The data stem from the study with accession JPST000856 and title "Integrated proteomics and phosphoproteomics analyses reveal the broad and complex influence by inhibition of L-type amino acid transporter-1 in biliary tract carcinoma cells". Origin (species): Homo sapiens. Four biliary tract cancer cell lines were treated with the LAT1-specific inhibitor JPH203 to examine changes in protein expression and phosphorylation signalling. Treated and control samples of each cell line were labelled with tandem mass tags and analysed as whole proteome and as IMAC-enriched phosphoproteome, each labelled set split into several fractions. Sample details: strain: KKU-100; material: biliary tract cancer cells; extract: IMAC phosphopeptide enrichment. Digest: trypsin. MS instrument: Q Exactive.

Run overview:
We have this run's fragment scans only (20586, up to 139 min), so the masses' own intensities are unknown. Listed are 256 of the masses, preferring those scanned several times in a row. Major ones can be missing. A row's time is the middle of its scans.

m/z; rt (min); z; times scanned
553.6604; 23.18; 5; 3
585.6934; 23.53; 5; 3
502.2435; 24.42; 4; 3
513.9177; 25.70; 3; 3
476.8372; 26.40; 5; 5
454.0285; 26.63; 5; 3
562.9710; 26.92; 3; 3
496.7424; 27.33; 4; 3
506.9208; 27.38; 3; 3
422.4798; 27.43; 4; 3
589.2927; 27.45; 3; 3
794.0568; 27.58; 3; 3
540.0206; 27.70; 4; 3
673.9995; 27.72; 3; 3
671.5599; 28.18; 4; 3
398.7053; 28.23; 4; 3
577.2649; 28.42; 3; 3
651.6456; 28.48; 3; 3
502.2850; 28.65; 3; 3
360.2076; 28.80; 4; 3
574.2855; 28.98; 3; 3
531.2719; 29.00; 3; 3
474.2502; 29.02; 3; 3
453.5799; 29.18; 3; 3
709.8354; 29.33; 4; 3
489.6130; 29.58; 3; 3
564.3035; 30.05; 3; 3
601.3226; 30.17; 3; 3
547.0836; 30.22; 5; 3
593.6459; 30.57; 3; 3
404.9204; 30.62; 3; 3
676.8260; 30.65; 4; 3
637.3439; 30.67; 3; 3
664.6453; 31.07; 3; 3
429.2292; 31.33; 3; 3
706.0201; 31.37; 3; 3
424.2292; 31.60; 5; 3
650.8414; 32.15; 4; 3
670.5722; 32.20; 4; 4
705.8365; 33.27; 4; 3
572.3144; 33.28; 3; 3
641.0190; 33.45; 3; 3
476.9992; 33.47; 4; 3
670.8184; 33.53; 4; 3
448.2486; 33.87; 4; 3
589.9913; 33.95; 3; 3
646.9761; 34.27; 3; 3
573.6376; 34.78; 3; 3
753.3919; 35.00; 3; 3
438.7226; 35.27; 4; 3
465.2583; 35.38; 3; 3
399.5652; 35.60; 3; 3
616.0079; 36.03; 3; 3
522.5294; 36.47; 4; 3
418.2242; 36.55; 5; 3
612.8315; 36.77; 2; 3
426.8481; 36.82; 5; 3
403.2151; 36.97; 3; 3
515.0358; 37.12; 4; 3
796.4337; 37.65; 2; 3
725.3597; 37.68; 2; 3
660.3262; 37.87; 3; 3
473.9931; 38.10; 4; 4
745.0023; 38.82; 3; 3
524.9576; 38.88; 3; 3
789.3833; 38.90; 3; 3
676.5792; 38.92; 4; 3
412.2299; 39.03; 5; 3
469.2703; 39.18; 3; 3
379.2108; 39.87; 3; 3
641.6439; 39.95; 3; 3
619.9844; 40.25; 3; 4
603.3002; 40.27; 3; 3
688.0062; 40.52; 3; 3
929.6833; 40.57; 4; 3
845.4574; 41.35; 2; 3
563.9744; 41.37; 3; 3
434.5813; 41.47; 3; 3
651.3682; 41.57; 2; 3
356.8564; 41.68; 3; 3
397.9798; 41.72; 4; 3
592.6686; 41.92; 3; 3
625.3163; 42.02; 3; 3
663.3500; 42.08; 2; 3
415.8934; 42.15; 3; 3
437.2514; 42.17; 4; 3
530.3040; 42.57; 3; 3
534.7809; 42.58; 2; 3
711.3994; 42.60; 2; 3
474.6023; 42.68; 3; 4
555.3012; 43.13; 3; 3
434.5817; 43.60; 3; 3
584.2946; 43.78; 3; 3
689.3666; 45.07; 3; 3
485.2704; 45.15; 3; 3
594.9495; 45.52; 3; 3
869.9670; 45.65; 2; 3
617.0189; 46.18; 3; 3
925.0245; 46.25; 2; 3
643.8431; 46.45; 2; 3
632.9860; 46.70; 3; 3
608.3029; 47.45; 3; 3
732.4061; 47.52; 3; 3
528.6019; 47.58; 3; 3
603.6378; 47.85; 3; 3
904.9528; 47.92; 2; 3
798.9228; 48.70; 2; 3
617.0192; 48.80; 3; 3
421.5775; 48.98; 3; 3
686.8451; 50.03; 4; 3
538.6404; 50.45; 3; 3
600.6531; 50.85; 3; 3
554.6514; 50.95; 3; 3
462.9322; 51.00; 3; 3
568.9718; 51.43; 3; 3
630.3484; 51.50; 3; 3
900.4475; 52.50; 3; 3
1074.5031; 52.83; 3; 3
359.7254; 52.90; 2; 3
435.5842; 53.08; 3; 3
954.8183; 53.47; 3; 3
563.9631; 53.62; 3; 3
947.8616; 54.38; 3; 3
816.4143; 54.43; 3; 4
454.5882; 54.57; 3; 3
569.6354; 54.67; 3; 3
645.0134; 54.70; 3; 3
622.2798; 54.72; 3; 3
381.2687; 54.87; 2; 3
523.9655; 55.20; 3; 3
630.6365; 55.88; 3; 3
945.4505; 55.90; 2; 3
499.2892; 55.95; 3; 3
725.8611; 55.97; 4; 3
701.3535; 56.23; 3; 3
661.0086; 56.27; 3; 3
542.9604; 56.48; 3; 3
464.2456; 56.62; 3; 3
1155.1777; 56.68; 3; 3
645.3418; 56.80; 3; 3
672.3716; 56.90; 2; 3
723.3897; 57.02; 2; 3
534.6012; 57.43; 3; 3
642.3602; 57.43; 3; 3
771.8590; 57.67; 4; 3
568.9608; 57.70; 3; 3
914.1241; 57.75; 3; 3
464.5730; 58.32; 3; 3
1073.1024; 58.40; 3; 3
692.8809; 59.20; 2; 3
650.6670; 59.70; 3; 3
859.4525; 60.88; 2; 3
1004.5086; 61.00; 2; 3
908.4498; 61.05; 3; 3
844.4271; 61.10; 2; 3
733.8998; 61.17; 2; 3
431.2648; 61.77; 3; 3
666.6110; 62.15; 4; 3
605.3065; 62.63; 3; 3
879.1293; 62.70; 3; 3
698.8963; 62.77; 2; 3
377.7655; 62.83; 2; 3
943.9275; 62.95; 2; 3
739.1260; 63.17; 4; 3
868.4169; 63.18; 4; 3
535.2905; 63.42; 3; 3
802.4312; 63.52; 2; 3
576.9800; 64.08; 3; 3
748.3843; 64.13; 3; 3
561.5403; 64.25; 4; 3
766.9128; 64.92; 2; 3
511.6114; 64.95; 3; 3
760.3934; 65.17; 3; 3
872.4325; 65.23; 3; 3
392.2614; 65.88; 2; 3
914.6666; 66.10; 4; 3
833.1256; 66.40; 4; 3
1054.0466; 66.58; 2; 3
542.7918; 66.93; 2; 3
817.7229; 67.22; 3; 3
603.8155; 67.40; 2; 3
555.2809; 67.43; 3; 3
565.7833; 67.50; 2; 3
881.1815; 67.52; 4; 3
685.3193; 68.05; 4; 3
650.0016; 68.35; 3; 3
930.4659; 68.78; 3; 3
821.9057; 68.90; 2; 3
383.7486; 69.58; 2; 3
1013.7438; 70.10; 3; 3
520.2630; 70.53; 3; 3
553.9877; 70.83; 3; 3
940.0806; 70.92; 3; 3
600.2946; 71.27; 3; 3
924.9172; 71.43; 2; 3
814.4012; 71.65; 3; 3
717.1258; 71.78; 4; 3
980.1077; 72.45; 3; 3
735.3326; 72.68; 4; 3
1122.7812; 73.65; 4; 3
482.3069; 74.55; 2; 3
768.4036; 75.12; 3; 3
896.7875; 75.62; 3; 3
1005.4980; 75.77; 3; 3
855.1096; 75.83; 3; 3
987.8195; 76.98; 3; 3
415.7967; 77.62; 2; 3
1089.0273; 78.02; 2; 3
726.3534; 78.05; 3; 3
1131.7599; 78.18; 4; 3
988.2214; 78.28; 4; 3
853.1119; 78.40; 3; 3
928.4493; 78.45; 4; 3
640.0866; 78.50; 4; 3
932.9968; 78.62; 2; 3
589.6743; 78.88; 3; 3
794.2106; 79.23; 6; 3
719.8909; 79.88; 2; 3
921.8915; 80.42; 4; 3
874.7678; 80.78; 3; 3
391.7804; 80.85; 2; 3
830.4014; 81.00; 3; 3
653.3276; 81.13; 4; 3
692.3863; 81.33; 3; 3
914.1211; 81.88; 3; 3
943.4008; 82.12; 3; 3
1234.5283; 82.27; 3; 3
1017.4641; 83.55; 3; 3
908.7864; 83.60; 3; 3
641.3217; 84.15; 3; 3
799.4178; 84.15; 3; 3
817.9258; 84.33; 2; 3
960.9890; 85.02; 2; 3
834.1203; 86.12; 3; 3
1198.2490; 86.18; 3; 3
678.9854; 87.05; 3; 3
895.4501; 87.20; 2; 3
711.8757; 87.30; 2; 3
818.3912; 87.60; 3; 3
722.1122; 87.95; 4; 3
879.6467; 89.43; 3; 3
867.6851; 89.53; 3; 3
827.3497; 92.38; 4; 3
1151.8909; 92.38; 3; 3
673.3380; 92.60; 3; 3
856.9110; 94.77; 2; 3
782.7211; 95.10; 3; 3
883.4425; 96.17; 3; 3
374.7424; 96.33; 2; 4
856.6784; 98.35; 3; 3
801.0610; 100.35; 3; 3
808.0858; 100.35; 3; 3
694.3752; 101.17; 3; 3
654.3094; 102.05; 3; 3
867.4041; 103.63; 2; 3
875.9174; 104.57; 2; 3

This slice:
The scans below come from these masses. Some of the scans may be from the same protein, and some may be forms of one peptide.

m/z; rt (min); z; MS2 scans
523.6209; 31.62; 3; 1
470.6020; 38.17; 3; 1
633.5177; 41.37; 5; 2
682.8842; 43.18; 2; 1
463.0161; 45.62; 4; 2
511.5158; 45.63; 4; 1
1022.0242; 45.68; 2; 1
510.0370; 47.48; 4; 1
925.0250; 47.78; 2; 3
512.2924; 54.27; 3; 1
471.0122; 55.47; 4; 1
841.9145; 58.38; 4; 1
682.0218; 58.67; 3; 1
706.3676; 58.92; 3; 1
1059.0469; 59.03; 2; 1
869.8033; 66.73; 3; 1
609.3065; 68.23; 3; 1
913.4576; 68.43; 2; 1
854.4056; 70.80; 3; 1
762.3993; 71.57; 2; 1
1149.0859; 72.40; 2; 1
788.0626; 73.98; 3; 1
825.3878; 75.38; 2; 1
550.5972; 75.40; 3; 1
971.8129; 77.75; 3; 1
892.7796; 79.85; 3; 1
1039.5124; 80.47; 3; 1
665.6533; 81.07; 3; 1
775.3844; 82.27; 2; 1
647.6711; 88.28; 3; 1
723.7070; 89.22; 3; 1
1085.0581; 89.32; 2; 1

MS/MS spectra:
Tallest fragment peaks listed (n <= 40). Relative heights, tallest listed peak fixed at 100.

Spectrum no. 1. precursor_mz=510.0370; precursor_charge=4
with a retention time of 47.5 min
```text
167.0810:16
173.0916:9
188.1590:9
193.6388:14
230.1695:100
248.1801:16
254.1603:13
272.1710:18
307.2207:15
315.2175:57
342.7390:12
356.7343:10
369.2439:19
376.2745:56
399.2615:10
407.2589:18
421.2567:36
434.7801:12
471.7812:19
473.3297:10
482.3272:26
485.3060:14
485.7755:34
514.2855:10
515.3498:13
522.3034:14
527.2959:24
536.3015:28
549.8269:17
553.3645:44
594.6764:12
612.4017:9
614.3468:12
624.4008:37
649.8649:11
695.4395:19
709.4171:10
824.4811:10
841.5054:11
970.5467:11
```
Plausible peptides:
1. (+229.16)-RLAAAEETAVS(+79.97)PRK(+229.16) (prob. 0.99)
From: Protein PAXX (PAXX, Q9BUH6)
Peak assignments:
173.0916 internal-TA
193.6388 b1++
230.1695 cleaved tag
254.1603 internal-PR
315.2175 y3++
356.7343 b5++
376.2745 y1
399.2615 y5-H3PO4++
421.2567 b6++
434.7801 y6-H3PO4++
482.3272 b2-NH3
485.3060 y7-H3PO4++
485.7755 b7++
515.3498 y2-NH3
527.2959 b8-H2O++
536.3015 b8++
549.8269 y8-H3PO4++
553.3645 b3-NH3
612.4017 y3-NH3
614.3468 y9-H3PO4++
624.4008 b4-NH3
649.8649 y10-H3PO4++
695.4395 b5-NH3
824.4811 b6-NH3
841.5054 b6
970.5467 b7

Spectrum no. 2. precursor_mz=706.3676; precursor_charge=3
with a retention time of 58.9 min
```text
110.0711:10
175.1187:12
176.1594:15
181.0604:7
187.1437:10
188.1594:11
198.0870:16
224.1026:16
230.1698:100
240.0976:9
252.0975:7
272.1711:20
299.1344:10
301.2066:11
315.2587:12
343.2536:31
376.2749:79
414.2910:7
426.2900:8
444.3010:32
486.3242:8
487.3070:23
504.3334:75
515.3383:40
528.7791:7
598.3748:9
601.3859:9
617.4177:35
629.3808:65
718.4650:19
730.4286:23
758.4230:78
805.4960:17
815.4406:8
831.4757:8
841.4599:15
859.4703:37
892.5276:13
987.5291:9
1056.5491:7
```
Plausible peptides:
1. (+229.16)-LTANETQS(+79.97)ASSTLQK(+229.16) (prob. 0.98)
From: Isoform 6 of Mitogen-activated protein kinase kinase kinase kinase 4 (MAP4K4, O95819-6)
Peak assignments:
230.1698 cleaved tag
315.2587 a1
343.2536 b1
376.2749 y1
426.2900 b2-H2O
444.3010 b2
486.3242 y2-H2O
487.3070 y2-NH3
504.3334 y2
515.3383 b3
601.3859 a4
617.4177 y3
629.3808 b4
718.4650 y4
730.4286 a5
758.4230 b5
805.4960 y5
831.4757 a6
841.4599 b6-H2O
859.4703 b6
892.5276 y6
987.5291 b7
1056.5491 b8-H3PO4

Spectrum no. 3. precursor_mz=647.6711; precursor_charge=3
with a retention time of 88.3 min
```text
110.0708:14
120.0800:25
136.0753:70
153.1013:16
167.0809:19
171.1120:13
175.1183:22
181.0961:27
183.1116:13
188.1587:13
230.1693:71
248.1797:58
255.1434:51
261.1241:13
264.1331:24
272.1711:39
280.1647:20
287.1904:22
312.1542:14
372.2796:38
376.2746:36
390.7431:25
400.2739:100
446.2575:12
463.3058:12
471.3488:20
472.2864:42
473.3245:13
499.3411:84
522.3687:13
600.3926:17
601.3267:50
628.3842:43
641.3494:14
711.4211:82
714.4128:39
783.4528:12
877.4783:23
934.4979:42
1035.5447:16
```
Plausible peptides:
1. (+229.16)-GLVET(+79.97)PTGYIESLPR (prob. 0.99)
From: Nucleosome assembly protein 1-like 1 (NAP1L1, P55209)
Peak assignments:
136.0753 imm. Y
175.1183 y1
230.1693 cleaved tag
255.1434 y2-NH3
272.1711 y2
287.1904 b1
372.2796 a2
400.2739 b2
471.3488 a3
472.2864 y4
499.3411 b3
600.3926 a4
601.3267 y5
628.3842 b4
711.4211 b5-H3PO4
714.4128 y6
877.4783 y7
934.4979 y8
1035.5447 y9

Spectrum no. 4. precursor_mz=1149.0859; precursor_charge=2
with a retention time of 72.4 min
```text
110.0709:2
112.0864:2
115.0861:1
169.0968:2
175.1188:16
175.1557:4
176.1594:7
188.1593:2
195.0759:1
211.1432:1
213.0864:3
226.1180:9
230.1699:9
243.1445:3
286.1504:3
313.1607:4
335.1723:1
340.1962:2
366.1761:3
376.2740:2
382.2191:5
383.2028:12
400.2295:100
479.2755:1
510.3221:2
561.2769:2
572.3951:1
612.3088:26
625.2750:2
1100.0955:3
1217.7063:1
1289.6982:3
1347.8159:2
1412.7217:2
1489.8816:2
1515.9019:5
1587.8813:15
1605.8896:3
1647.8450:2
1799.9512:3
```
Plausible peptides:
1. (+229.16)-S(+79.97)PRPAGPQLFLPDPDPQR (prob. 0.60)
2. another sequence or form (prob. 0.40)
From: Protein PAXX (PAXX, Q9BUH6), if the peptide is right
Peak assignments:
112.0864 imm. R-NH3
169.0968 internal-PA
175.1188 y1
211.1432 internal-LP
213.0864 internal-PD
226.1180 internal-PQ
230.1699 cleaved tag
286.1504 y2-NH3
382.2191 y3-H2O
383.2028 y3-NH3
400.2295 y3
479.2755 internal-PRPAG
612.3088 y5
1100.0955 prec-H3PO4++
1587.8813 b13-H3PO4
1647.8450 y15
1799.9512 b15-H3PO4

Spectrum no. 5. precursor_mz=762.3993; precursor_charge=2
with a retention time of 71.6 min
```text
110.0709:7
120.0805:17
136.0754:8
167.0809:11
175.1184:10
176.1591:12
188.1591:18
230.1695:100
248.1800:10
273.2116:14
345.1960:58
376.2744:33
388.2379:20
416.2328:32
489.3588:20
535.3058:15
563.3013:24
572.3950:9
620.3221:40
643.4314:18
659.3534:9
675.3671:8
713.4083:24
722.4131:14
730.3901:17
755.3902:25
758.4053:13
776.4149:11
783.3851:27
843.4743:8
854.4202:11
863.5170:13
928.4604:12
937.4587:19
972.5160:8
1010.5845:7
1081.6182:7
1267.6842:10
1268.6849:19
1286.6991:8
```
Plausible peptides:
1. (+229.16)-DAFGYAT(+79.97)LK(+229.16) (prob. 0.99)
From: Rapamycin-insensitive companion of mTOR (RICTOR, Q6R327)
Peak assignments:
120.0805 imm. F
136.0754 imm. Y
230.1695 cleaved tag
345.1960 b1
376.2744 y1
388.2379 a2
416.2328 b2
489.3588 y2
535.3058 a3
563.3013 b3
572.3950 y3-H3PO4
620.3221 b4
643.4314 y4-H3PO4
713.4083 prec-H3PO4++
755.3902 a5
783.3851 b5
854.4202 b6
863.5170 y6-H3PO4
937.4587 b7-H3PO4
1010.5845 y7-H3PO4
1081.6182 y8-H3PO4

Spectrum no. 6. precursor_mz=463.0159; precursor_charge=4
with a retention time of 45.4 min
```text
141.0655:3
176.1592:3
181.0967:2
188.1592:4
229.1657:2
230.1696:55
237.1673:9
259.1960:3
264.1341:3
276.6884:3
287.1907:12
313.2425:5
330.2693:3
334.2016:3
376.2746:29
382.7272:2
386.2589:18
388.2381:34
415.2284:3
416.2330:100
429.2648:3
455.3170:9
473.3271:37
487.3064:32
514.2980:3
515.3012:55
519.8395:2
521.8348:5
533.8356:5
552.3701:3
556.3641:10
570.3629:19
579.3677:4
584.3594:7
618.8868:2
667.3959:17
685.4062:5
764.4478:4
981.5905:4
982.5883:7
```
Plausible peptides:
1. (+229.16)-GEVPPK(+229.16)ET(+79.97)PK(+229.16) (prob. 0.99)
From: MARCKS-related protein (MARCKSL1, P49006)
Peak assignments:
230.1696 cleaved tag
237.1673 y2++
259.1960 a1
287.1907 b1
376.2746 y1
388.2381 a2
416.2330 b2
455.3170 y2-H2O
473.3271 y2
487.3064 a3
515.3012 b3
521.8348 y5-H3PO4++
533.8356 b6++
552.3701 internal-PPK(+229.16)
556.3641 y3-H3PO4
570.3629 y6-H3PO4++
584.3594 internal-PK(+229.16)E
618.8868 y7-H3PO4++
685.4062 y4-H3PO4

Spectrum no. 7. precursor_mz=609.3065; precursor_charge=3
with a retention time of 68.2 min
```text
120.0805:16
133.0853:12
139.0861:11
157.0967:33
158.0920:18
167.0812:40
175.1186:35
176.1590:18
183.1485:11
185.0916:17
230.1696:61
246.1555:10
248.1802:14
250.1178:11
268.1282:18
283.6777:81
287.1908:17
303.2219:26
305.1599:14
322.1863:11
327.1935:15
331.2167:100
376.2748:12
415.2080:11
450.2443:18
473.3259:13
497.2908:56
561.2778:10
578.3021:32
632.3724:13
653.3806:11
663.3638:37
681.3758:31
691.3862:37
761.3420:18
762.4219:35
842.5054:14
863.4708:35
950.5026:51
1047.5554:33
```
Plausible peptides:
1. (+229.16)-TPS(+79.97)PSPSTALQQFR (prob. 0.95)
From: Exonuclease 1 (EXO1, Q9UQ84)
Peak assignments:
120.0805 imm. F
157.0967 internal-PS-CO
158.0920 y1-NH3
167.0812 internal-PS-H2O
175.1186 y1
185.0916 internal-PS
230.1696 cleaved tag
303.2219 a1
305.1599 y2-NH3
322.1863 y2
331.2167 b1
450.2443 y3
497.2908 b3-H3PO4
561.2778 y4-NH3
578.3021 y4
681.3758 b5-H3PO4
691.3862 y5
761.3420 b5-H2O
762.4219 y6
863.4708 y7
950.5026 y8
1047.5554 y9

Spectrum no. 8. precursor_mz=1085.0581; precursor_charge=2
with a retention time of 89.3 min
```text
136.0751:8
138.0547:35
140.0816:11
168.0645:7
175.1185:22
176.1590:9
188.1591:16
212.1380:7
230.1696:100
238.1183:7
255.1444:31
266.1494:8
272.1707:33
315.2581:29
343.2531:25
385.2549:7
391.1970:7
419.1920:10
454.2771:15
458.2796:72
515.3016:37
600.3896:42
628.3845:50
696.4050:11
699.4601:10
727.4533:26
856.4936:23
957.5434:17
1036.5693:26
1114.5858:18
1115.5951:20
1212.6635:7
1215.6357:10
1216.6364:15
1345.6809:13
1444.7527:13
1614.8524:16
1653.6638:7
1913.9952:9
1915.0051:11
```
Compared with scan 3, this peptide measures about 228.11 Da heavier. Recurring here: scan 3's y1 and y2. Shifted by that mass: scan 3's b1 to 515.3016 (b3 here), b2 to 628.3845 (b4 here), b3 to 727.4533 (b5 here), b4 to 856.4936 (b6 here).
Plausible peptides:
1. (+229.16)-LDGLVETPTGYIES(+79.97)LPR (prob. 0.99)
From: Nucleosome assembly protein 1-like 1 (NAP1L1, P55209)
Peak assignments:
136.0751 imm. Y
175.1185 y1
230.1696 cleaved tag
255.1444 y2-NH3
272.1707 y2
315.2581 a1
343.2531 b1
385.2549 y3
419.1920 internal-PTGY
454.2771 y4-H3PO4
458.2796 b2
515.3016 b3
600.3896 a4
628.3845 b4
696.4050 y6-H3PO4
699.4601 a5
727.4533 b5
856.4936 b6
957.5434 b7
1114.5858 y10-H3PO4
1115.5951 y10-H3PO4 13C
1212.6635 b10
1215.6357 y11-H3PO4

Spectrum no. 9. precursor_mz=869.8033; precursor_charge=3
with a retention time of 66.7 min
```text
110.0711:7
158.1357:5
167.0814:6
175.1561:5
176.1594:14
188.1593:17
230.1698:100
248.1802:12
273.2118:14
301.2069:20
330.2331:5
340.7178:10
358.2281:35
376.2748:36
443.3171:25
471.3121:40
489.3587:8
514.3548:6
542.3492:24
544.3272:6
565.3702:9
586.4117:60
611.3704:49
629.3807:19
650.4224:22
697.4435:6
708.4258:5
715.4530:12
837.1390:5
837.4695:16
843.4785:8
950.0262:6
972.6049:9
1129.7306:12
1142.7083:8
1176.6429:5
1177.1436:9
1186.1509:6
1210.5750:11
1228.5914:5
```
Plausible peptides:
1. (+229.16)-AGLAS(+79.97)PEEEDAVGK(+229.16)EPLK(+229.16) (prob. 0.99)
From: Protein timeless homolog (TIMELESS, Q9UNS1)
Peak assignments:
230.1698 cleaved tag
273.2118 a1
301.2069 b1
330.2331 a2
358.2281 b2
376.2748 y1
443.3171 a3
471.3121 b3
489.3587 y2
514.3548 a4
542.3492 b4
544.3272 internal-GK(+229.16)E
565.3702 y6++
586.4117 y3
611.3704 b5-H3PO4
650.4224 y8++
697.4435 y4-H2O
708.4258 b6-H3PO4
715.4530 y4
837.1390 prec-H3PO4+++
837.4695 b7-H3PO4
950.0262 y13++
1129.7306 y6
1210.5750 b10-H3PO4

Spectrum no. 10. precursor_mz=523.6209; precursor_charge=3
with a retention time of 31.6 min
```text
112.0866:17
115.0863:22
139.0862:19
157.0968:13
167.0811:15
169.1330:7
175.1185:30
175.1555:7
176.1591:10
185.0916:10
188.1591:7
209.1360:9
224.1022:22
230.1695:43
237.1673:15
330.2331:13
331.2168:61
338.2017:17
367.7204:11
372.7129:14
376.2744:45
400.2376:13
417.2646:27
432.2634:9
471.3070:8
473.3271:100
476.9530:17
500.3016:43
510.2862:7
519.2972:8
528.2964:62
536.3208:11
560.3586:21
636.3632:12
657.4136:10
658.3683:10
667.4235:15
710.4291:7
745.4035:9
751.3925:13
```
Plausible peptides:
1. (+229.16)-TTSRS(+79.97)PVLSRR (prob. 0.75)
2. (+229.16)-TTSRSPVLS(+79.97)RR (prob. 0.20)
From: Isoform 6 of Mitogen-activated protein kinase kinase kinase kinase 4 (MAP4K4, O95819-6) (or a close relative)
Peak assignments, taking the likeliest candidate:
112.0866 imm. R-NH3
175.1185 y1
230.1695 cleaved tag
331.2168 b1
338.2017 b4++
372.7129 b5-H3PO4++
400.2376 y3-H2O
432.2634 b2
519.2972 b3
658.3683 b4-NH3
710.4291 y6-NH3

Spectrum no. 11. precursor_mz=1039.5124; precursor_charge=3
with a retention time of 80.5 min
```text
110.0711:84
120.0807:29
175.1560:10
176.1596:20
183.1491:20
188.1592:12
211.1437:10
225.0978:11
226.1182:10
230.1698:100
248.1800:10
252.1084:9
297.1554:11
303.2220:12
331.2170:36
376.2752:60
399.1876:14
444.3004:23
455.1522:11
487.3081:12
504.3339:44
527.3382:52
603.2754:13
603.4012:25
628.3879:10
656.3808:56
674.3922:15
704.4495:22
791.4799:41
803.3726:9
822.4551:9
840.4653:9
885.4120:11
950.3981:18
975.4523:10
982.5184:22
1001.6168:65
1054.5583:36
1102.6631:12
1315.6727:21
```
Plausible peptides:
1. (+229.16)-TLTEPS(+79.97)VDFNHSDDFTPISTVQK(+229.16) (prob. 0.80)
2. (+229.16)-TLT(+79.97)EPSVDFNHSDDFTPISTVQK(+229.16) (prob. 0.20)
From: Rapamycin-insensitive companion of mTOR (RICTOR, Q6R327)
Peak assignments, taking the likeliest candidate:
110.0711 imm. H
120.0807 imm. F
183.1491 internal-PI-CO
211.1437 internal-PI
225.0978 internal-HS
230.1698 cleaved tag
252.1084 internal-NH
303.2220 a1
331.2170 b1
376.2752 y1
444.3004 b2
455.1522 internal-HSDD
487.3081 y2-NH3
504.3339 y2
527.3382 b3-H2O
603.4012 y3
656.3808 b4-H2O
674.3922 b4
704.4495 y4
791.4799 y5
840.4653 b6-H3PO4
885.4120 b14-H3PO4++
1001.6168 y7
1054.5583 b8-H3PO4
1102.6631 y8
1315.6727 b10-H3PO4

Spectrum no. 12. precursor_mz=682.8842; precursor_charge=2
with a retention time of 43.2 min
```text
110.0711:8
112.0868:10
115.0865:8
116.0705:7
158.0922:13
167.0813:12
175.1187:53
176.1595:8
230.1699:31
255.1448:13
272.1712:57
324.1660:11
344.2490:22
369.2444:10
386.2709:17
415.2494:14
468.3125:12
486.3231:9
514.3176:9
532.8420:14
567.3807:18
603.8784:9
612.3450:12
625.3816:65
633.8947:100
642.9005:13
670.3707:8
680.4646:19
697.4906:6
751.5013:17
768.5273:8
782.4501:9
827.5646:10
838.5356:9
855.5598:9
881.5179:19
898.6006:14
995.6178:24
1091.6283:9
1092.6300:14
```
Plausible peptides:
1. (+229.16)-RVVLASAS(+79.97)PR (prob. 0.99)
From: Probable bifunctional dTTP/UTP pyrophosphatase/methyltransferase protein (ASMTL, O95671)
Peak assignments:
112.0868 imm. R-NH3
158.0922 y1-NH3
175.1187 y1
230.1699 cleaved tag
255.1448 y2-NH3
272.1712 y2
386.2709 b1
468.3125 b2-NH3
567.3807 b3-NH3
633.8947 prec-H3PO4++
680.4646 b4-NH3
697.4906 b4
751.5013 b5-NH3
768.5273 b5
782.4501 y8-H3PO4
827.5646 a6
838.5356 b6-NH3
855.5598 b6
881.5179 y9-H3PO4
995.6178 b8-H3PO4

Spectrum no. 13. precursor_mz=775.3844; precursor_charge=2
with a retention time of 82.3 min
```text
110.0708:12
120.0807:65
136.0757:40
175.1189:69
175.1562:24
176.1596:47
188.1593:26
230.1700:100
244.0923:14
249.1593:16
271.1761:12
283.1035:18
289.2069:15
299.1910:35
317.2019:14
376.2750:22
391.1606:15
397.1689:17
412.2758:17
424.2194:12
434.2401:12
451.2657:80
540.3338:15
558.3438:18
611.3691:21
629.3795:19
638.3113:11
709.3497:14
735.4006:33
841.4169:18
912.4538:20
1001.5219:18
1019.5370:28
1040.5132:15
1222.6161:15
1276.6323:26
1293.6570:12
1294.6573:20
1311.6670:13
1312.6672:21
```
Plausible peptides:
1. (+229.16)-S(+79.97)LQAFQDYIR (prob. 0.99)
From: Antiviral innate immune response receptor RIG-I (RIGI, O95786)
Peak assignments:
120.0807 imm. F
136.0757 imm. Y
175.1189 y1
230.1700 cleaved tag
244.0923 internal-QD
271.1761 y2-NH3
391.1606 internal-FQD
397.1689 b1
412.2758 b2-H3PO4
434.2401 y3-NH3
451.2657 y3
540.3338 b3-H3PO4
611.3691 b4-H3PO4
638.3113 b3
709.3497 b4
841.4169 y6
912.4538 y7
1001.5219 b7-H3PO4
1040.5132 y8

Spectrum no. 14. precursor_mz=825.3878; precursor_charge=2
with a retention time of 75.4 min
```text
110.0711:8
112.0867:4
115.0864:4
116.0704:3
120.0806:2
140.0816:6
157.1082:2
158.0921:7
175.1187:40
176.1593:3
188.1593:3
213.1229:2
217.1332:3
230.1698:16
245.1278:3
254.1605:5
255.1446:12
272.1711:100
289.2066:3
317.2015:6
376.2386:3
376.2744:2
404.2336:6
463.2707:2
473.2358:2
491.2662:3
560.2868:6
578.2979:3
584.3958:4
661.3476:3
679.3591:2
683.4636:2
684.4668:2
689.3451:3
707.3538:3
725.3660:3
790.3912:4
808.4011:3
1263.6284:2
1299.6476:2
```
Plausible peptides:
1. (+229.16)-SSSSFT(+79.97)PFIDPR (prob. 0.90)
From: Isoform 6 of Mitogen-activated protein kinase kinase kinase kinase 4 (MAP4K4, O95819-6) (or a close relative)
Peak assignments:
112.0867 imm. R-NH3
120.0806 imm. F
157.1082 y1-H2O
158.0921 y1-NH3
175.1187 y1
217.1332 internal-PF-CO
230.1698 cleaved tag
245.1278 internal-PF
254.1605 y2-H2O
255.1446 y2-NH3
272.1711 y2
289.2066 a1
317.2015 b1
376.2386 a2
404.2336 b2
463.2707 a3
473.2358 internal-PFID
491.2662 b3
560.2868 b4-H2O
578.2979 b4
707.3538 b5-H2O
725.3660 b5
808.4011 b6-H3PO4

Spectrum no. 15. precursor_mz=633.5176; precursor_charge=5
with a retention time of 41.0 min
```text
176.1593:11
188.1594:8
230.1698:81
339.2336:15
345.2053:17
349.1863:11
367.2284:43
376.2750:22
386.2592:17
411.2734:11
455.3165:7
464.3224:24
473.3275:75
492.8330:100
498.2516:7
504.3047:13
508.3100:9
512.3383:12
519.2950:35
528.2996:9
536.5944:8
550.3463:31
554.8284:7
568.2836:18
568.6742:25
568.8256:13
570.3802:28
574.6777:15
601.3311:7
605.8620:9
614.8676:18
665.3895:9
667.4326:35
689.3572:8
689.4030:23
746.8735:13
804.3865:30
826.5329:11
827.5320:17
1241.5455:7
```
Plausible peptides:
1. (+229.16)-HPK(+229.16)GEEGS(+79.97)DDDETEN(+0.98)GPK(+229.16)PK(+229.16) (prob. 0.90)
From: RNA polymerase-associated protein CTR9 homolog (CTR9, Q6PD62)
Peak assignments:
230.1698 cleaved tag
339.2336 a1
367.2284 b1
376.2750 y1
411.2734 b3++
455.3165 y2-H2O
464.3224 y4++
473.3275 y2
492.8330 y5++
504.3047 b5++
512.3383 internal-PK(+229.16)G
550.3463 y6++
568.8256 b6++
605.8620 y7-H2O++
614.8676 y7++
665.3895 y8++
689.3572 b9-H3PO4++
746.8735 b10-H3PO4++
804.3865 b11-H3PO4++

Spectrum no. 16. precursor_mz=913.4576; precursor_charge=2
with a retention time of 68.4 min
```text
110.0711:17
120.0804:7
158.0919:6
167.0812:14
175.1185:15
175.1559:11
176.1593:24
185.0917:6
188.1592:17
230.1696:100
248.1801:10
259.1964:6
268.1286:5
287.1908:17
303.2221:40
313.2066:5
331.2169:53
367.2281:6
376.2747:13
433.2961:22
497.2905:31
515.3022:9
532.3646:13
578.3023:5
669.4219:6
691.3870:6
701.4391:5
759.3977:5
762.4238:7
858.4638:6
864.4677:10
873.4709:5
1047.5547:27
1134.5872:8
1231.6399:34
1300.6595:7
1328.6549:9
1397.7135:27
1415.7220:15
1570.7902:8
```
The same neutral mass as scan 7, in a different charge state and at about the same time. Recurring here: scan 7's b1, y1, y4, y5, y6 and y9.
Plausible peptides:
1. (+229.16)-TPS(+79.97)PSPSTALQQFR (prob. 0.95)
From: Exonuclease 1 (EXO1, Q9UQ84)
Peak assignments:
120.0804 imm. F
158.0919 y1-NH3
167.0812 internal-PS-H2O
175.1185 y1
185.0917 internal-PS
230.1696 cleaved tag
303.2221 a1
331.2169 b1
497.2905 b3-H3PO4
578.3023 y4
691.3870 y5
762.4238 y6
864.4677 prec-H3PO4++
1047.5547 y9
1134.5872 y10
1231.6399 y11
1300.6595 y12-H3PO4
1397.7135 y13-H3PO4

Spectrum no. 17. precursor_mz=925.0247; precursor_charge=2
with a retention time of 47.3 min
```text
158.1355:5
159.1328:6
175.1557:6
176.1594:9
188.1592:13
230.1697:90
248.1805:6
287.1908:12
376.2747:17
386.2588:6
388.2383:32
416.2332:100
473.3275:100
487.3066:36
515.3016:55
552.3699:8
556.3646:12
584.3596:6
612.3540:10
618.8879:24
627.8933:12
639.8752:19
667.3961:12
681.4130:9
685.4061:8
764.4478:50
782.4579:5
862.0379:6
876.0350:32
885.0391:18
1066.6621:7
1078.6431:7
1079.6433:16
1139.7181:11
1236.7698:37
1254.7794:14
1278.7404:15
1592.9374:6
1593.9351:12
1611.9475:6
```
The same neutral mass as scan 6, at another charge, but 2 min later. The peaks in common include scan 6's b1, b2, b3, y1 and y2.
Plausible peptides:
1. (+229.16)-GEVPPK(+229.16)ET(+79.97)PK(+229.16) (prob. 0.99)
From: MARCKS-related protein (MARCKSL1, P49006)
Peak assignments:
230.1697 cleaved tag
287.1908 b1
376.2747 y1
388.2383 a2
416.2332 b2
473.3275 y2
487.3066 a3
515.3016 b3
552.3699 internal-PPK(+229.16)
556.3646 y3-H3PO4
584.3596 a4
612.3540 b4
618.8879 y7-H3PO4++
639.8752 b8-H3PO4++
681.4130 internal-PPK(+229.16)E
685.4061 y4-H3PO4
876.0350 prec-H3PO4++
1066.6621 b6
1139.7181 y6-H3PO4
1236.7698 y7-H3PO4
1278.7404 b8-H3PO4

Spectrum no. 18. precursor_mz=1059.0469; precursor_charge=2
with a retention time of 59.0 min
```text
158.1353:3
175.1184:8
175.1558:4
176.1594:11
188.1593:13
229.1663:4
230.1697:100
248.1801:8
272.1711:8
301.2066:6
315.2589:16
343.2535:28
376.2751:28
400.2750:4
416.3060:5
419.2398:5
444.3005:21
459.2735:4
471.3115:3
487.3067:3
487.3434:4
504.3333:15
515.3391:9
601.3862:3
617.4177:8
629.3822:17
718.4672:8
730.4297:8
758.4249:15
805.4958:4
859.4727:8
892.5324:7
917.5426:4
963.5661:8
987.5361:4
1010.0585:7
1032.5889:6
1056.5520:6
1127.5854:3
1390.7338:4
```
The same neutral mass as scan 2, in a different charge state and at about the same time. The peaks in common include scan 2's b6, b7, y1, y2, y3, y4, y5 and y6.
Plausible peptides:
1. (+229.16)-LTANETQS(+79.97)ASSTLQK(+229.16) (prob. 0.99)
From: Isoform 6 of Mitogen-activated protein kinase kinase kinase kinase 4 (MAP4K4, O95819-6)
Peak assignments:
230.1697 cleaved tag
315.2589 a1
343.2535 b1
376.2751 y1
416.3060 a2
444.3005 b2
487.3067 y2-NH3
487.3434 a3
504.3333 y2
515.3391 b3
601.3862 a4
617.4177 y3
629.3822 b4
718.4672 y4
730.4297 a5
758.4249 b5
805.4958 y5
859.4727 b6
892.5324 y6
963.5661 y7
987.5361 b7
1010.0585 prec-H3PO4++
1032.5889 y8-H3PO4
1056.5520 b8-H3PO4
1127.5854 b9-H3PO4
1390.7338 y11-H3PO4

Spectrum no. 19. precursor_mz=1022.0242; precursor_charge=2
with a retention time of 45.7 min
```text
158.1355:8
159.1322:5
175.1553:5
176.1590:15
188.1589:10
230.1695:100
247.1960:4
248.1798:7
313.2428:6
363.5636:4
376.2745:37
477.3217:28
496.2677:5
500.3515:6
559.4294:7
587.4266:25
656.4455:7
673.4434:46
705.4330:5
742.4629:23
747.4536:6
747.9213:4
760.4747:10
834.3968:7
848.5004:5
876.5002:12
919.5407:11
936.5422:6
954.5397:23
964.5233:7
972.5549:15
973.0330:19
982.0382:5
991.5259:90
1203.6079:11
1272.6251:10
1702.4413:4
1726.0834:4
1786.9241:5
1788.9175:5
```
Plausible peptides:
1. (+229.16)-K(+229.16)C(+57.02)EDPDS(+79.97)PVTK(+229.16) (prob. 0.99)
From: tRNA-specific adenosine deaminase 1 (ADAT1, Q9BUB4)
Peak assignments:
230.1695 cleaved tag
376.2745 y1
477.3217 y2
559.4294 a1
587.4266 b1
673.4434 y4
742.4629 y5-H3PO4
747.4536 b2
834.3968 b10++
848.5004 a3
876.5002 b3
954.5397 y7-H3PO4
973.0330 prec-H3PO4++
991.5259 b4
1203.6079 b6
1272.6251 b7-H3PO4

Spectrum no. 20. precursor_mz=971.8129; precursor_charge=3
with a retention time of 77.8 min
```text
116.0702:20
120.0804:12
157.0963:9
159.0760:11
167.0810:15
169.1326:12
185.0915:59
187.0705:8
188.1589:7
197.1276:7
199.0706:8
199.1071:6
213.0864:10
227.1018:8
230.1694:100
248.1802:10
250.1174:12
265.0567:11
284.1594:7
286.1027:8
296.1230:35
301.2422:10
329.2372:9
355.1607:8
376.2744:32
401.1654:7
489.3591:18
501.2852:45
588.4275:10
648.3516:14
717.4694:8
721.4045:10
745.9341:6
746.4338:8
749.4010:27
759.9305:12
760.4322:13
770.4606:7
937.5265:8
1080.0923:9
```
Plausible peptides: not identified

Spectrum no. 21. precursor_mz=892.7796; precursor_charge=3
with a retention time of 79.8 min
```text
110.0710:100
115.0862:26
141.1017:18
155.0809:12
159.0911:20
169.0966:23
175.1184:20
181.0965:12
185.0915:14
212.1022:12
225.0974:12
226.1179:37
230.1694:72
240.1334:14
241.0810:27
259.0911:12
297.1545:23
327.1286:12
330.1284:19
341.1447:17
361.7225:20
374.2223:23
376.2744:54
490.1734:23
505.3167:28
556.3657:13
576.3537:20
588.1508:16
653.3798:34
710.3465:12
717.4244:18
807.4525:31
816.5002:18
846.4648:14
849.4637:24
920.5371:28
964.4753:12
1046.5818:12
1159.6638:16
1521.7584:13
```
Plausible peptides:
1. (+229.16)-SGPIS(+79.97)PGIHSC(+57.02)DLTVEGLATVTR (prob. 0.90)
From: tRNA-specific adenosine deaminase 1 (ADAT1, Q9BUB4)
Peak assignments:
110.0710 imm. H
175.1184 y1
230.1694 cleaved tag
374.2223 b2
653.3798 b5-H3PO4
710.3465 b12-H3PO4++
717.4244 y7
807.4525 b7-H3PO4
846.4648 y8
920.5371 b8-H3PO4
1046.5818 y10
1159.6638 y11
1521.7584 y14

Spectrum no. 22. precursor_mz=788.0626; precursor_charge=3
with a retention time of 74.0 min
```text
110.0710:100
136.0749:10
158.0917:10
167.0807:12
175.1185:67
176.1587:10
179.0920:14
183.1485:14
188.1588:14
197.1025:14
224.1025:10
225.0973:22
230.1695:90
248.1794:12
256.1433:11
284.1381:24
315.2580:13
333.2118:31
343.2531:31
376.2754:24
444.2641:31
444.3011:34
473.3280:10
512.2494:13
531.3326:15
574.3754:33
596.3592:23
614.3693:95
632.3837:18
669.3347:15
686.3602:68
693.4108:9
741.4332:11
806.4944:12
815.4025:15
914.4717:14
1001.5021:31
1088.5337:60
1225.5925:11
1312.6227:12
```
Plausible peptides:
1. (+229.16)-LTST(+79.97)PLQSHSSVEPWLDR (prob. 0.75)
2. (+229.16)-LTSTPLQS(+79.97)HSSVEPWLDR (prob. 0.20)
From: Disco-interacting protein 2 homolog A (DIP2A, Q14689)
Peak assignments, taking the likeliest candidate:
110.0710 imm. H
158.0917 y1-NH3
175.1185 y1
197.1025 internal-SH-CO
225.0973 internal-SH
230.1695 cleaved tag
256.1433 internal-PW-CO
284.1381 internal-PW
315.2580 a1
343.2531 b1
444.3011 b2
512.2494 internal-VEPW
531.3326 b3
614.3693 b4-H3PO4
669.3347 y5-NH3
686.3602 y5
815.4025 y6
914.4717 y7
1001.5021 y8
1088.5337 y9
1225.5925 y10
1312.6227 y11

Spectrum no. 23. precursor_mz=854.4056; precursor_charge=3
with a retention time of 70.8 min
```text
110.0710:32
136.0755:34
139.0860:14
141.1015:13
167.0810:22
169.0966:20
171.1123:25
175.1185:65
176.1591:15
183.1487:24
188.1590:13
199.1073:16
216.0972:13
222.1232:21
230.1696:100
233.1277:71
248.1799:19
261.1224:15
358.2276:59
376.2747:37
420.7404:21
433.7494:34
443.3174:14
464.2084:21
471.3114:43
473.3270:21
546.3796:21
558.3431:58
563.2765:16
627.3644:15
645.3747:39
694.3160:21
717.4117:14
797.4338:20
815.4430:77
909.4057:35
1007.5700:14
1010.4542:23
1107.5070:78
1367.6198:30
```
Plausible peptides:
1. (+229.16)-QLSSTS(+79.97)PLAPYPTSQMVSSDR (prob. 0.65)
2. (+229.16)-QLSST(+79.97)SPLAPYPTSQMVSSDR (prob. 0.20)
From: CREB-regulated transcription coactivator 3 (CRTC3, Q6UUV7)
Peak assignments, taking the likeliest candidate:
136.0755 imm. Y
141.1015 internal-AP-CO
169.0966 internal-AP
171.1123 internal-PT-CO
175.1185 y1
199.1073 internal-PT
216.0972 internal-SQ
230.1696 cleaved tag
233.1277 internal-PY-CO
261.1224 internal-PY
358.2276 b1
443.3174 a2
464.2084 y4
471.3114 b2
558.3431 b3
563.2765 y5
627.3644 b4-H2O
645.3747 b4
694.3160 y6
815.4430 b6-H3PO4
909.4057 y8
1010.4542 y9
1107.5070 y10
1367.6198 y12

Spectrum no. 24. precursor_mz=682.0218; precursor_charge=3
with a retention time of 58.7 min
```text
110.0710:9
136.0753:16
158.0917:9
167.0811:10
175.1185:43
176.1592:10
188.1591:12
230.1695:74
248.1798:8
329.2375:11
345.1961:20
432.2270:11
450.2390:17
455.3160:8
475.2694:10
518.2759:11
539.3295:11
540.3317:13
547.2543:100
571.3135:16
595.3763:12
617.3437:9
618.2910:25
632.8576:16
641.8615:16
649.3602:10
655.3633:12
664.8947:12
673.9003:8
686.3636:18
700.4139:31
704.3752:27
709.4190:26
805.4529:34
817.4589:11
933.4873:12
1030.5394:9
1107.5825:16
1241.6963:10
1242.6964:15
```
Plausible peptides:
1. (+229.16)-SNSVSLVPPGSS(+79.97)HTLPR (prob. 0.35)
2. (+229.16)-SNSVSLVPPGSSHT(+79.97)LPR (prob. 0.30)
3. (+229.16)-SNSVSLVPPGS(+79.97)SHTLPR (prob. 0.25)
From: Rapamycin-insensitive companion of mTOR (RICTOR, Q6R327)
Peak assignments, taking the likeliest candidate:
110.0710 imm. H
158.0917 y1-NH3
175.1185 y1
230.1695 cleaved tag
518.2759 b3
617.3437 b4
649.3602 prec-H3PO4+++
686.3636 b5-H2O
704.3752 b5
817.4589 b6
933.4873 y9-H3PO4
1030.5394 y10-H3PO4
1242.6964 y12-H3PO4

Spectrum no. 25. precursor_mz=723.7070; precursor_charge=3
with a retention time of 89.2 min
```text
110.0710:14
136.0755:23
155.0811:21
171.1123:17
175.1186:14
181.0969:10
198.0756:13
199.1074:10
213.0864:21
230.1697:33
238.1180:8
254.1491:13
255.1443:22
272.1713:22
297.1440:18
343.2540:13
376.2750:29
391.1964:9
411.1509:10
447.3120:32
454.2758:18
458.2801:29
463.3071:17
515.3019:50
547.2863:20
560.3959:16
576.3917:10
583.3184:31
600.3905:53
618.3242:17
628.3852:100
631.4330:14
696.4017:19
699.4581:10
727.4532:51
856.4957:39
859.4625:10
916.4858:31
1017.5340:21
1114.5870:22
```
The same neutral mass as scan 8, at another charge and at about the same time. Recurring here: scan 8's b1, b2, b3, b4, b5, b6, y1 and y2.
Plausible peptides:
1. (+229.16)-LDGLVETPTGYIES(+79.97)LPR (prob. 0.99)
From: Nucleosome assembly protein 1-like 1 (NAP1L1, P55209)
Peak assignments:
136.0755 imm. Y
171.1123 internal-GL
175.1186 y1
181.0969 internal-TP-H2O
199.1074 internal-TP
230.1697 cleaved tag
255.1443 y2-NH3
272.1713 y2
343.2540 b1
454.2758 y4-H3PO4
458.2801 b2
515.3019 b3
583.3184 y5-H3PO4
600.3905 a4
628.3852 b4
696.4017 y6-H3PO4
699.4581 a5
727.4532 b5
856.4957 b6
859.4625 y7-H3PO4
916.4858 y8-H3PO4
1017.5340 y9-H3PO4
1114.5870 y10-H3PO4

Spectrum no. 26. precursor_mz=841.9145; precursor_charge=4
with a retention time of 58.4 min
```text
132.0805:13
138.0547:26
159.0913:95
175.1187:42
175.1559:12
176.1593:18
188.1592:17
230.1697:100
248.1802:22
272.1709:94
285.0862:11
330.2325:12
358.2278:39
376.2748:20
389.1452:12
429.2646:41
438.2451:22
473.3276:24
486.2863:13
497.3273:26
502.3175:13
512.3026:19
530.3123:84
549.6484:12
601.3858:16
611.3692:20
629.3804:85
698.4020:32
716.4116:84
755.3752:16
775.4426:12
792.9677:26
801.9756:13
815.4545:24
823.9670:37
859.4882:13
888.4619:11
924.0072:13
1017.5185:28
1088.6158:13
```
Plausible peptides:
1. (+229.16)-QATVSWDSGGSDEAPPK(+229.16)PSRPGYPS(+79.97)PR (prob. 0.99)
From: Focal adhesion kinase 1 (PTK2, Q05397)
Peak assignments:
159.0913 imm. W
175.1187 y1
230.1697 cleaved tag
272.1709 y2
330.2325 a1
358.2278 b1
389.1452 internal-SWD
429.2646 b2
438.2451 y4-H3PO4
502.3175 a3
512.3026 b3-H2O
530.3123 b3
601.3858 a4
611.3692 b4-H2O
629.3804 b4
698.4020 b5-H2O
716.4116 b5
755.3752 y7-H3PO4
775.4426 y12-H3PO4++
823.9670 y13-H3PO4++
859.4882 y14-H3PO4++
924.0072 y15-H3PO4++
1017.5185 b7

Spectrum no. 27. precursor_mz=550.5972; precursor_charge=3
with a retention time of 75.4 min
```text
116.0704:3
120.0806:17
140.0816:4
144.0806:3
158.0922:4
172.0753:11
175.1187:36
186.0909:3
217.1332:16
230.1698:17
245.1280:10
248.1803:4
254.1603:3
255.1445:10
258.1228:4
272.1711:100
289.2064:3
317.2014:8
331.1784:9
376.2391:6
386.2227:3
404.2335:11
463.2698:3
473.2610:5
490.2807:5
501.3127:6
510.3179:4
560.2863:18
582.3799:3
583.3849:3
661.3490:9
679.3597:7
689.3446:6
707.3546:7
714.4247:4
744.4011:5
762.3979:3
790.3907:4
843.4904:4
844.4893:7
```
The same neutral mass as scan 14, in a different charge state and at about the same time. Recurring here: scan 14's b1, b2, y1 and y2.
Plausible peptides:
1. (+229.16)-SSSSFT(+79.97)PFIDPR (prob. 0.50)
2. (+229.16)-SSS(+79.97)SFTPFIDPR (prob. 0.20)
3. (+229.16)-SSSS(+79.97)FTPFIDPR (prob. 0.15)
From: Isoform 6 of Mitogen-activated protein kinase kinase kinase kinase 4 (MAP4K4, O95819-6) (or a close relative)
Peak assignments, taking the likeliest candidate:
120.0806 imm. F
158.0922 y1-NH3
175.1187 y1
217.1332 internal-PF-CO
230.1698 cleaved tag
245.1280 internal-PF
254.1603 y2-H2O
255.1445 y2-NH3
272.1711 y2
289.2064 a1
317.2014 b1
376.2391 a2
386.2227 b2-H2O
404.2335 b2
463.2698 a3
560.2863 b4-H2O
707.3546 b5-H2O
744.4011 y6

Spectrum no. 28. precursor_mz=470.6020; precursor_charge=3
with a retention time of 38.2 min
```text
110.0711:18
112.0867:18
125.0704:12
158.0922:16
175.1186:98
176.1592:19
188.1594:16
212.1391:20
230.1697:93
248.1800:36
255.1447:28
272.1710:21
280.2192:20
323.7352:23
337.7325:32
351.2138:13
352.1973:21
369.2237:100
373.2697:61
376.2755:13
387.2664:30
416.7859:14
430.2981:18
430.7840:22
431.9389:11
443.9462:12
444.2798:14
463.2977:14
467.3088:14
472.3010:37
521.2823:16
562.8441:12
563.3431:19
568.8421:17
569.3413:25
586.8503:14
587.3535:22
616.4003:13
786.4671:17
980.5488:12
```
Plausible peptides:
1. (+229.16)-K(+229.16)SVST(+79.97)PPR (prob. 0.50)
2. (+229.16)-VK(+229.16)SST(+79.97)PPR (prob. 0.45)
From: Exonuclease 1 (EXO1, Q9UQ84), if the peptide is right
Peak assignments, taking the likeliest candidate:
112.0867 imm. R-NH3
158.0922 y1-NH3
175.1186 y1
230.1697 cleaved tag
255.1447 y2-NH3
272.1710 y2
337.7325 b2++
351.2138 y3-H2O
352.1973 y3-NH3
369.2237 y3
387.2664 b3++
430.7840 b4++
472.3010 b5-H3PO4++

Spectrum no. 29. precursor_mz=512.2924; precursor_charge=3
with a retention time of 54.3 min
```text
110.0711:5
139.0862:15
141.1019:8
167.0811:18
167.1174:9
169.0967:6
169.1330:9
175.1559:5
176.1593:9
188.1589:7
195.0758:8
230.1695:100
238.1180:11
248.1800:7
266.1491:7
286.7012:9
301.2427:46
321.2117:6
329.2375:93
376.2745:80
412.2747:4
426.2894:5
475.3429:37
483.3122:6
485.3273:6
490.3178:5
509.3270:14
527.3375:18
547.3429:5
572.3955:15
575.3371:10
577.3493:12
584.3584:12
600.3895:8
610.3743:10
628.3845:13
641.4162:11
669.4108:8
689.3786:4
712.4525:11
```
Plausible peptides:
1. (+229.16)-VPTTPAS(+79.97)PVK(+229.16) (prob. 0.99)
From: Protein Jade-1 (JADE1, Q6IE81)
Peak assignments:
141.1019 internal-PA-CO
169.0967 internal-PA
230.1695 cleaved tag
286.7012 y3++
301.2427 a1
321.2117 y4-H3PO4++
329.2375 b1
376.2745 y1
426.2894 b2
475.3429 y2
509.3270 b3-H2O
527.3375 b3
572.3955 y3
600.3895 a4
610.3743 b4-H2O
628.3845 b4
641.4162 y4-H3PO4
712.4525 y5-H3PO4

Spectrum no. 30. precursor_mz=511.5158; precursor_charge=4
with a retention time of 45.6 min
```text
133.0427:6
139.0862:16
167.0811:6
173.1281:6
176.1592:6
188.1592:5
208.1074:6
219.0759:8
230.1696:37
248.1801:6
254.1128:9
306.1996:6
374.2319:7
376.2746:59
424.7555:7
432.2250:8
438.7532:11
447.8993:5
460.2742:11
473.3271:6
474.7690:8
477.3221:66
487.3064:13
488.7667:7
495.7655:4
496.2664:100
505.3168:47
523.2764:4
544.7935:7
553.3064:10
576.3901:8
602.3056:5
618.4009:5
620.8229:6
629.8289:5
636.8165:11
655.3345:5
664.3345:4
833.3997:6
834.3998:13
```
Plausible peptides:
1. (+229.16)-K(+229.16)C(+57.02)EDPDS(+79.97)PVTK(+229.16) (prob. 0.99)
From: tRNA-specific adenosine deaminase 1 (ADAT1, Q9BUB4)
Peak assignments:
133.0427 imm. C(cam)
230.1696 cleaved tag
374.2319 b2++
376.2746 y1
438.7532 b3++
477.3221 y2
496.2664 b4++
544.7935 b5++
576.3901 y3
602.3056 b6++
636.8165 b7-H3PO4++

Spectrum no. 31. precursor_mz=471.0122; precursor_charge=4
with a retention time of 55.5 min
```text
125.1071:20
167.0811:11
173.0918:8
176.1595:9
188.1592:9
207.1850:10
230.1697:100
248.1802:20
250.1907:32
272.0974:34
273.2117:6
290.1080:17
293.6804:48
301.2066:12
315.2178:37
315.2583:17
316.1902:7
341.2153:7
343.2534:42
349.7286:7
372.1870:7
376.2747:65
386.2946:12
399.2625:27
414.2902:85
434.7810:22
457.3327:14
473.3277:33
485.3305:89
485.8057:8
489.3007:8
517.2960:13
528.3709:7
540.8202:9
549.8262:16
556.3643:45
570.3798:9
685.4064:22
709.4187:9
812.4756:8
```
Compared with scan 1, this peptide measures about 156.10 Da lighter. Recurring here: scan 1's y1 and y3++. Shifted by that mass: that scan's b6 to 685.4064 (b5 here).
Plausible peptides:
1. (+229.16)-LAAAEETAVS(+79.97)PRK(+229.16) (prob. 0.99)
From: Protein PAXX (PAXX, Q9BUH6)
Peak assignments:
173.0918 internal-TA
230.1697 cleaved tag
315.2178 y3++
315.2583 a1
343.2534 b1
349.7286 y4-H3PO4++
376.2747 y1
386.2946 a2
399.2625 y5-H3PO4++
414.2902 b2
434.7810 y6-H3PO4++
457.3327 a3
485.3305 b3
528.3709 a4
549.8262 y8-H3PO4++
556.3643 b4
685.4064 b5

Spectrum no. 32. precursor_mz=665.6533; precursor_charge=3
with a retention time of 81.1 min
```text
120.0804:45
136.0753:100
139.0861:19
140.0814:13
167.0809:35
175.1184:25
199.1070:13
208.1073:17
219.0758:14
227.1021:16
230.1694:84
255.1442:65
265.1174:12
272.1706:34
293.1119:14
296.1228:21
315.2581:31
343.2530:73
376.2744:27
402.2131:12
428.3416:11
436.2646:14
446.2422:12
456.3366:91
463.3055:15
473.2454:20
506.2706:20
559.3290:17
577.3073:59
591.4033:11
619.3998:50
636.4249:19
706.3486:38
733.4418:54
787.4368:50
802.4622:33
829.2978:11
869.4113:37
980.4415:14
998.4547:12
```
Plausible peptides:
1. (+229.16)-LLYNS(+79.97)PEYEASFPR (prob. 0.99)
From: Treslin (TICRR, Q7Z2Z1)
Peak assignments:
120.0804 imm. F
136.0753 imm. Y
175.1184 y1
199.1070 internal-PE-CO
227.1021 internal-PE
230.1694 cleaved tag
255.1442 y2-NH3
265.1174 internal-EY-CO
272.1706 y2
293.1119 internal-EY
315.2581 a1
343.2530 b1
402.2131 y3-NH3
428.3416 a2
456.3366 b2
506.2706 y4
577.3073 y5
591.4033 a3
619.3998 b3
706.3486 y6
733.4418 b4
802.4622 b5-H3PO4
869.4113 y7
980.4415 y8-H2O
998.4547 y8

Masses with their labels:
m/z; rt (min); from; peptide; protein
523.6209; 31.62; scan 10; (+229.16)-TTSRS(+79.97)PVLSRR (site uncertain); MAP4K4 (or a close relative)
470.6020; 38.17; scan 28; (+229.16)-K(+229.16)SVST(+79.97)PPR (uncertain); EXO1, if the peptide is right
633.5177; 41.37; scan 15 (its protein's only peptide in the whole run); (+229.16)-HPK(+229.16)GEEGS(+79.97)DDDETEN(+0.98)GPK(+229.16)PK(+229.16); CTR9 (rests on one peptide)
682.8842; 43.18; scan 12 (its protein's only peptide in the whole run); (+229.16)-RVVLASAS(+79.97)PR; ASMTL (rests on one peptide)
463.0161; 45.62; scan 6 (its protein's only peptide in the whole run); (+229.16)-GEVPPK(+229.16)ET(+79.97)PK(+229.16); MARCKSL1 (rests on one peptide)
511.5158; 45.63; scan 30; (+229.16)-K(+229.16)C(+57.02)EDPDS(+79.97)PVTK(+229.16); ADAT1
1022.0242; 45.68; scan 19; (+229.16)-K(+229.16)C(+57.02)EDPDS(+79.97)PVTK(+229.16); ADAT1
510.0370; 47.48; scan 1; (+229.16)-RLAAAEETAVS(+79.97)PRK(+229.16); PAXX
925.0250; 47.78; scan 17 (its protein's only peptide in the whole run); (+229.16)-GEVPPK(+229.16)ET(+79.97)PK(+229.16); MARCKSL1 (rests on one peptide)
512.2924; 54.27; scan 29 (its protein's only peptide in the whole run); (+229.16)-VPTTPAS(+79.97)PVK(+229.16); JADE1 (rests on one peptide)
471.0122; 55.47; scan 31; (+229.16)-LAAAEETAVS(+79.97)PRK(+229.16); PAXX
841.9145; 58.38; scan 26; (+229.16)-QATVSWDSGGSDEAPPK(+229.16)PSRPGYPS(+79.97)PR; PTK2
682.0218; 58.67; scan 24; (+229.16)-SNSVSLVPPGSS(+79.97)HTLPR (site uncertain); RICTOR
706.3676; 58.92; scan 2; (+229.16)-LTANETQS(+79.97)ASSTLQK(+229.16); MAP4K4
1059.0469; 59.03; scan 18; (+229.16)-LTANETQS(+79.97)ASSTLQK(+229.16); MAP4K4
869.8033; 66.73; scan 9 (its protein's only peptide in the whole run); (+229.16)-AGLAS(+79.97)PEEEDAVGK(+229.16)EPLK(+229.16); TIMELESS (rests on one peptide)
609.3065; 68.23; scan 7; (+229.16)-TPS(+79.97)PSPSTALQQFR; EXO1
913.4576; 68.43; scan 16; (+229.16)-TPS(+79.97)PSPSTALQQFR; EXO1
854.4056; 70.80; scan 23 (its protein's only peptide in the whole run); (+229.16)-QLSSTS(+79.97)PLAPYPTSQMVSSDR (site uncertain); CRTC3 (rests on one peptide)
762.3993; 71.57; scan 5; (+229.16)-DAFGYAT(+79.97)LK(+229.16); RICTOR
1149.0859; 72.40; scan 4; (+229.16)-S(+79.97)PRPAGPQLFLPDPDPQR (uncertain); PAXX, if the peptide is right
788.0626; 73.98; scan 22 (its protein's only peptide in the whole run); (+229.16)-LTST(+79.97)PLQSHSSVEPWLDR (site uncertain); DIP2A (rests on one peptide)
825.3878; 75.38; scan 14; (+229.16)-SSSSFT(+79.97)PFIDPR; MAP4K4 (or a close relative)
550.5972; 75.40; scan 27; (+229.16)-SSSSFT(+79.97)PFIDPR (site uncertain); MAP4K4 (or a close relative)
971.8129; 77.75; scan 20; unknown; -
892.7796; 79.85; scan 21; (+229.16)-SGPIS(+79.97)PGIHSC(+57.02)DLTVEGLATVTR; ADAT1
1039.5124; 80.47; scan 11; (+229.16)-TLTEPS(+79.97)VDFNHSDDFTPISTVQK(+229.16) (site uncertain); RICTOR
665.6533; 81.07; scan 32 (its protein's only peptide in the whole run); (+229.16)-LLYNS(+79.97)PEYEASFPR; TICRR (rests on one peptide)
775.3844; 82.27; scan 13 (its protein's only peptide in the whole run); (+229.16)-S(+79.97)LQAFQDYIR; RIGI (rests on one peptide)
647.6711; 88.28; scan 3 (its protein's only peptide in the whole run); (+229.16)-GLVET(+79.97)PTGYIESLPR; NAP1L1 (rests on one peptide)
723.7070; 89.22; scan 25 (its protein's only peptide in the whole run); (+229.16)-LDGLVETPTGYIES(+79.97)LPR; NAP1L1 (rests on one peptide)
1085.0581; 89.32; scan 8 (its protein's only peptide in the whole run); (+229.16)-LDGLVETPTGYIES(+79.97)LPR; NAP1L1 (rests on one peptide)

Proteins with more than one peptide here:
- Scans 1 and 31: 2 peptides of Protein PAXX (PAXX, Q9BUH6). These scans cover residues 138-151 of its 204 residues. Scan 4 may belong here too.
- Scans 2, 10, 14, 18 and 27: 3 peptides of Isoform 6 of Mitogen-activated protein kinase kinase kinase kinase 4 (MAP4K4, O95819-6). These scans cover residues 596-606, 869-883 and 886-897 of its 1273 residues. 2 of the peptides could also come from a close relative.
- Scans 3, 8 and 25: 2 peptides of Nucleosome assembly protein 1-like 1 (NAP1L1, P55209). These scans cover residues 56-72 of its 391 residues.
- Scans 5, 11 and 24: 3 peptides of Rapamycin-insensitive companion of mTOR (RICTOR, Q6R327). These scans cover residues 1133-1155, 1282-1298 and 1326-1334 of its 1708 residues.
- Scans 19, 21 and 30: 2 peptides of tRNA-specific adenosine deaminase 1 (ADAT1, Q9BUB4). These scans cover residues 185-195 and 223-245 of its 502 residues.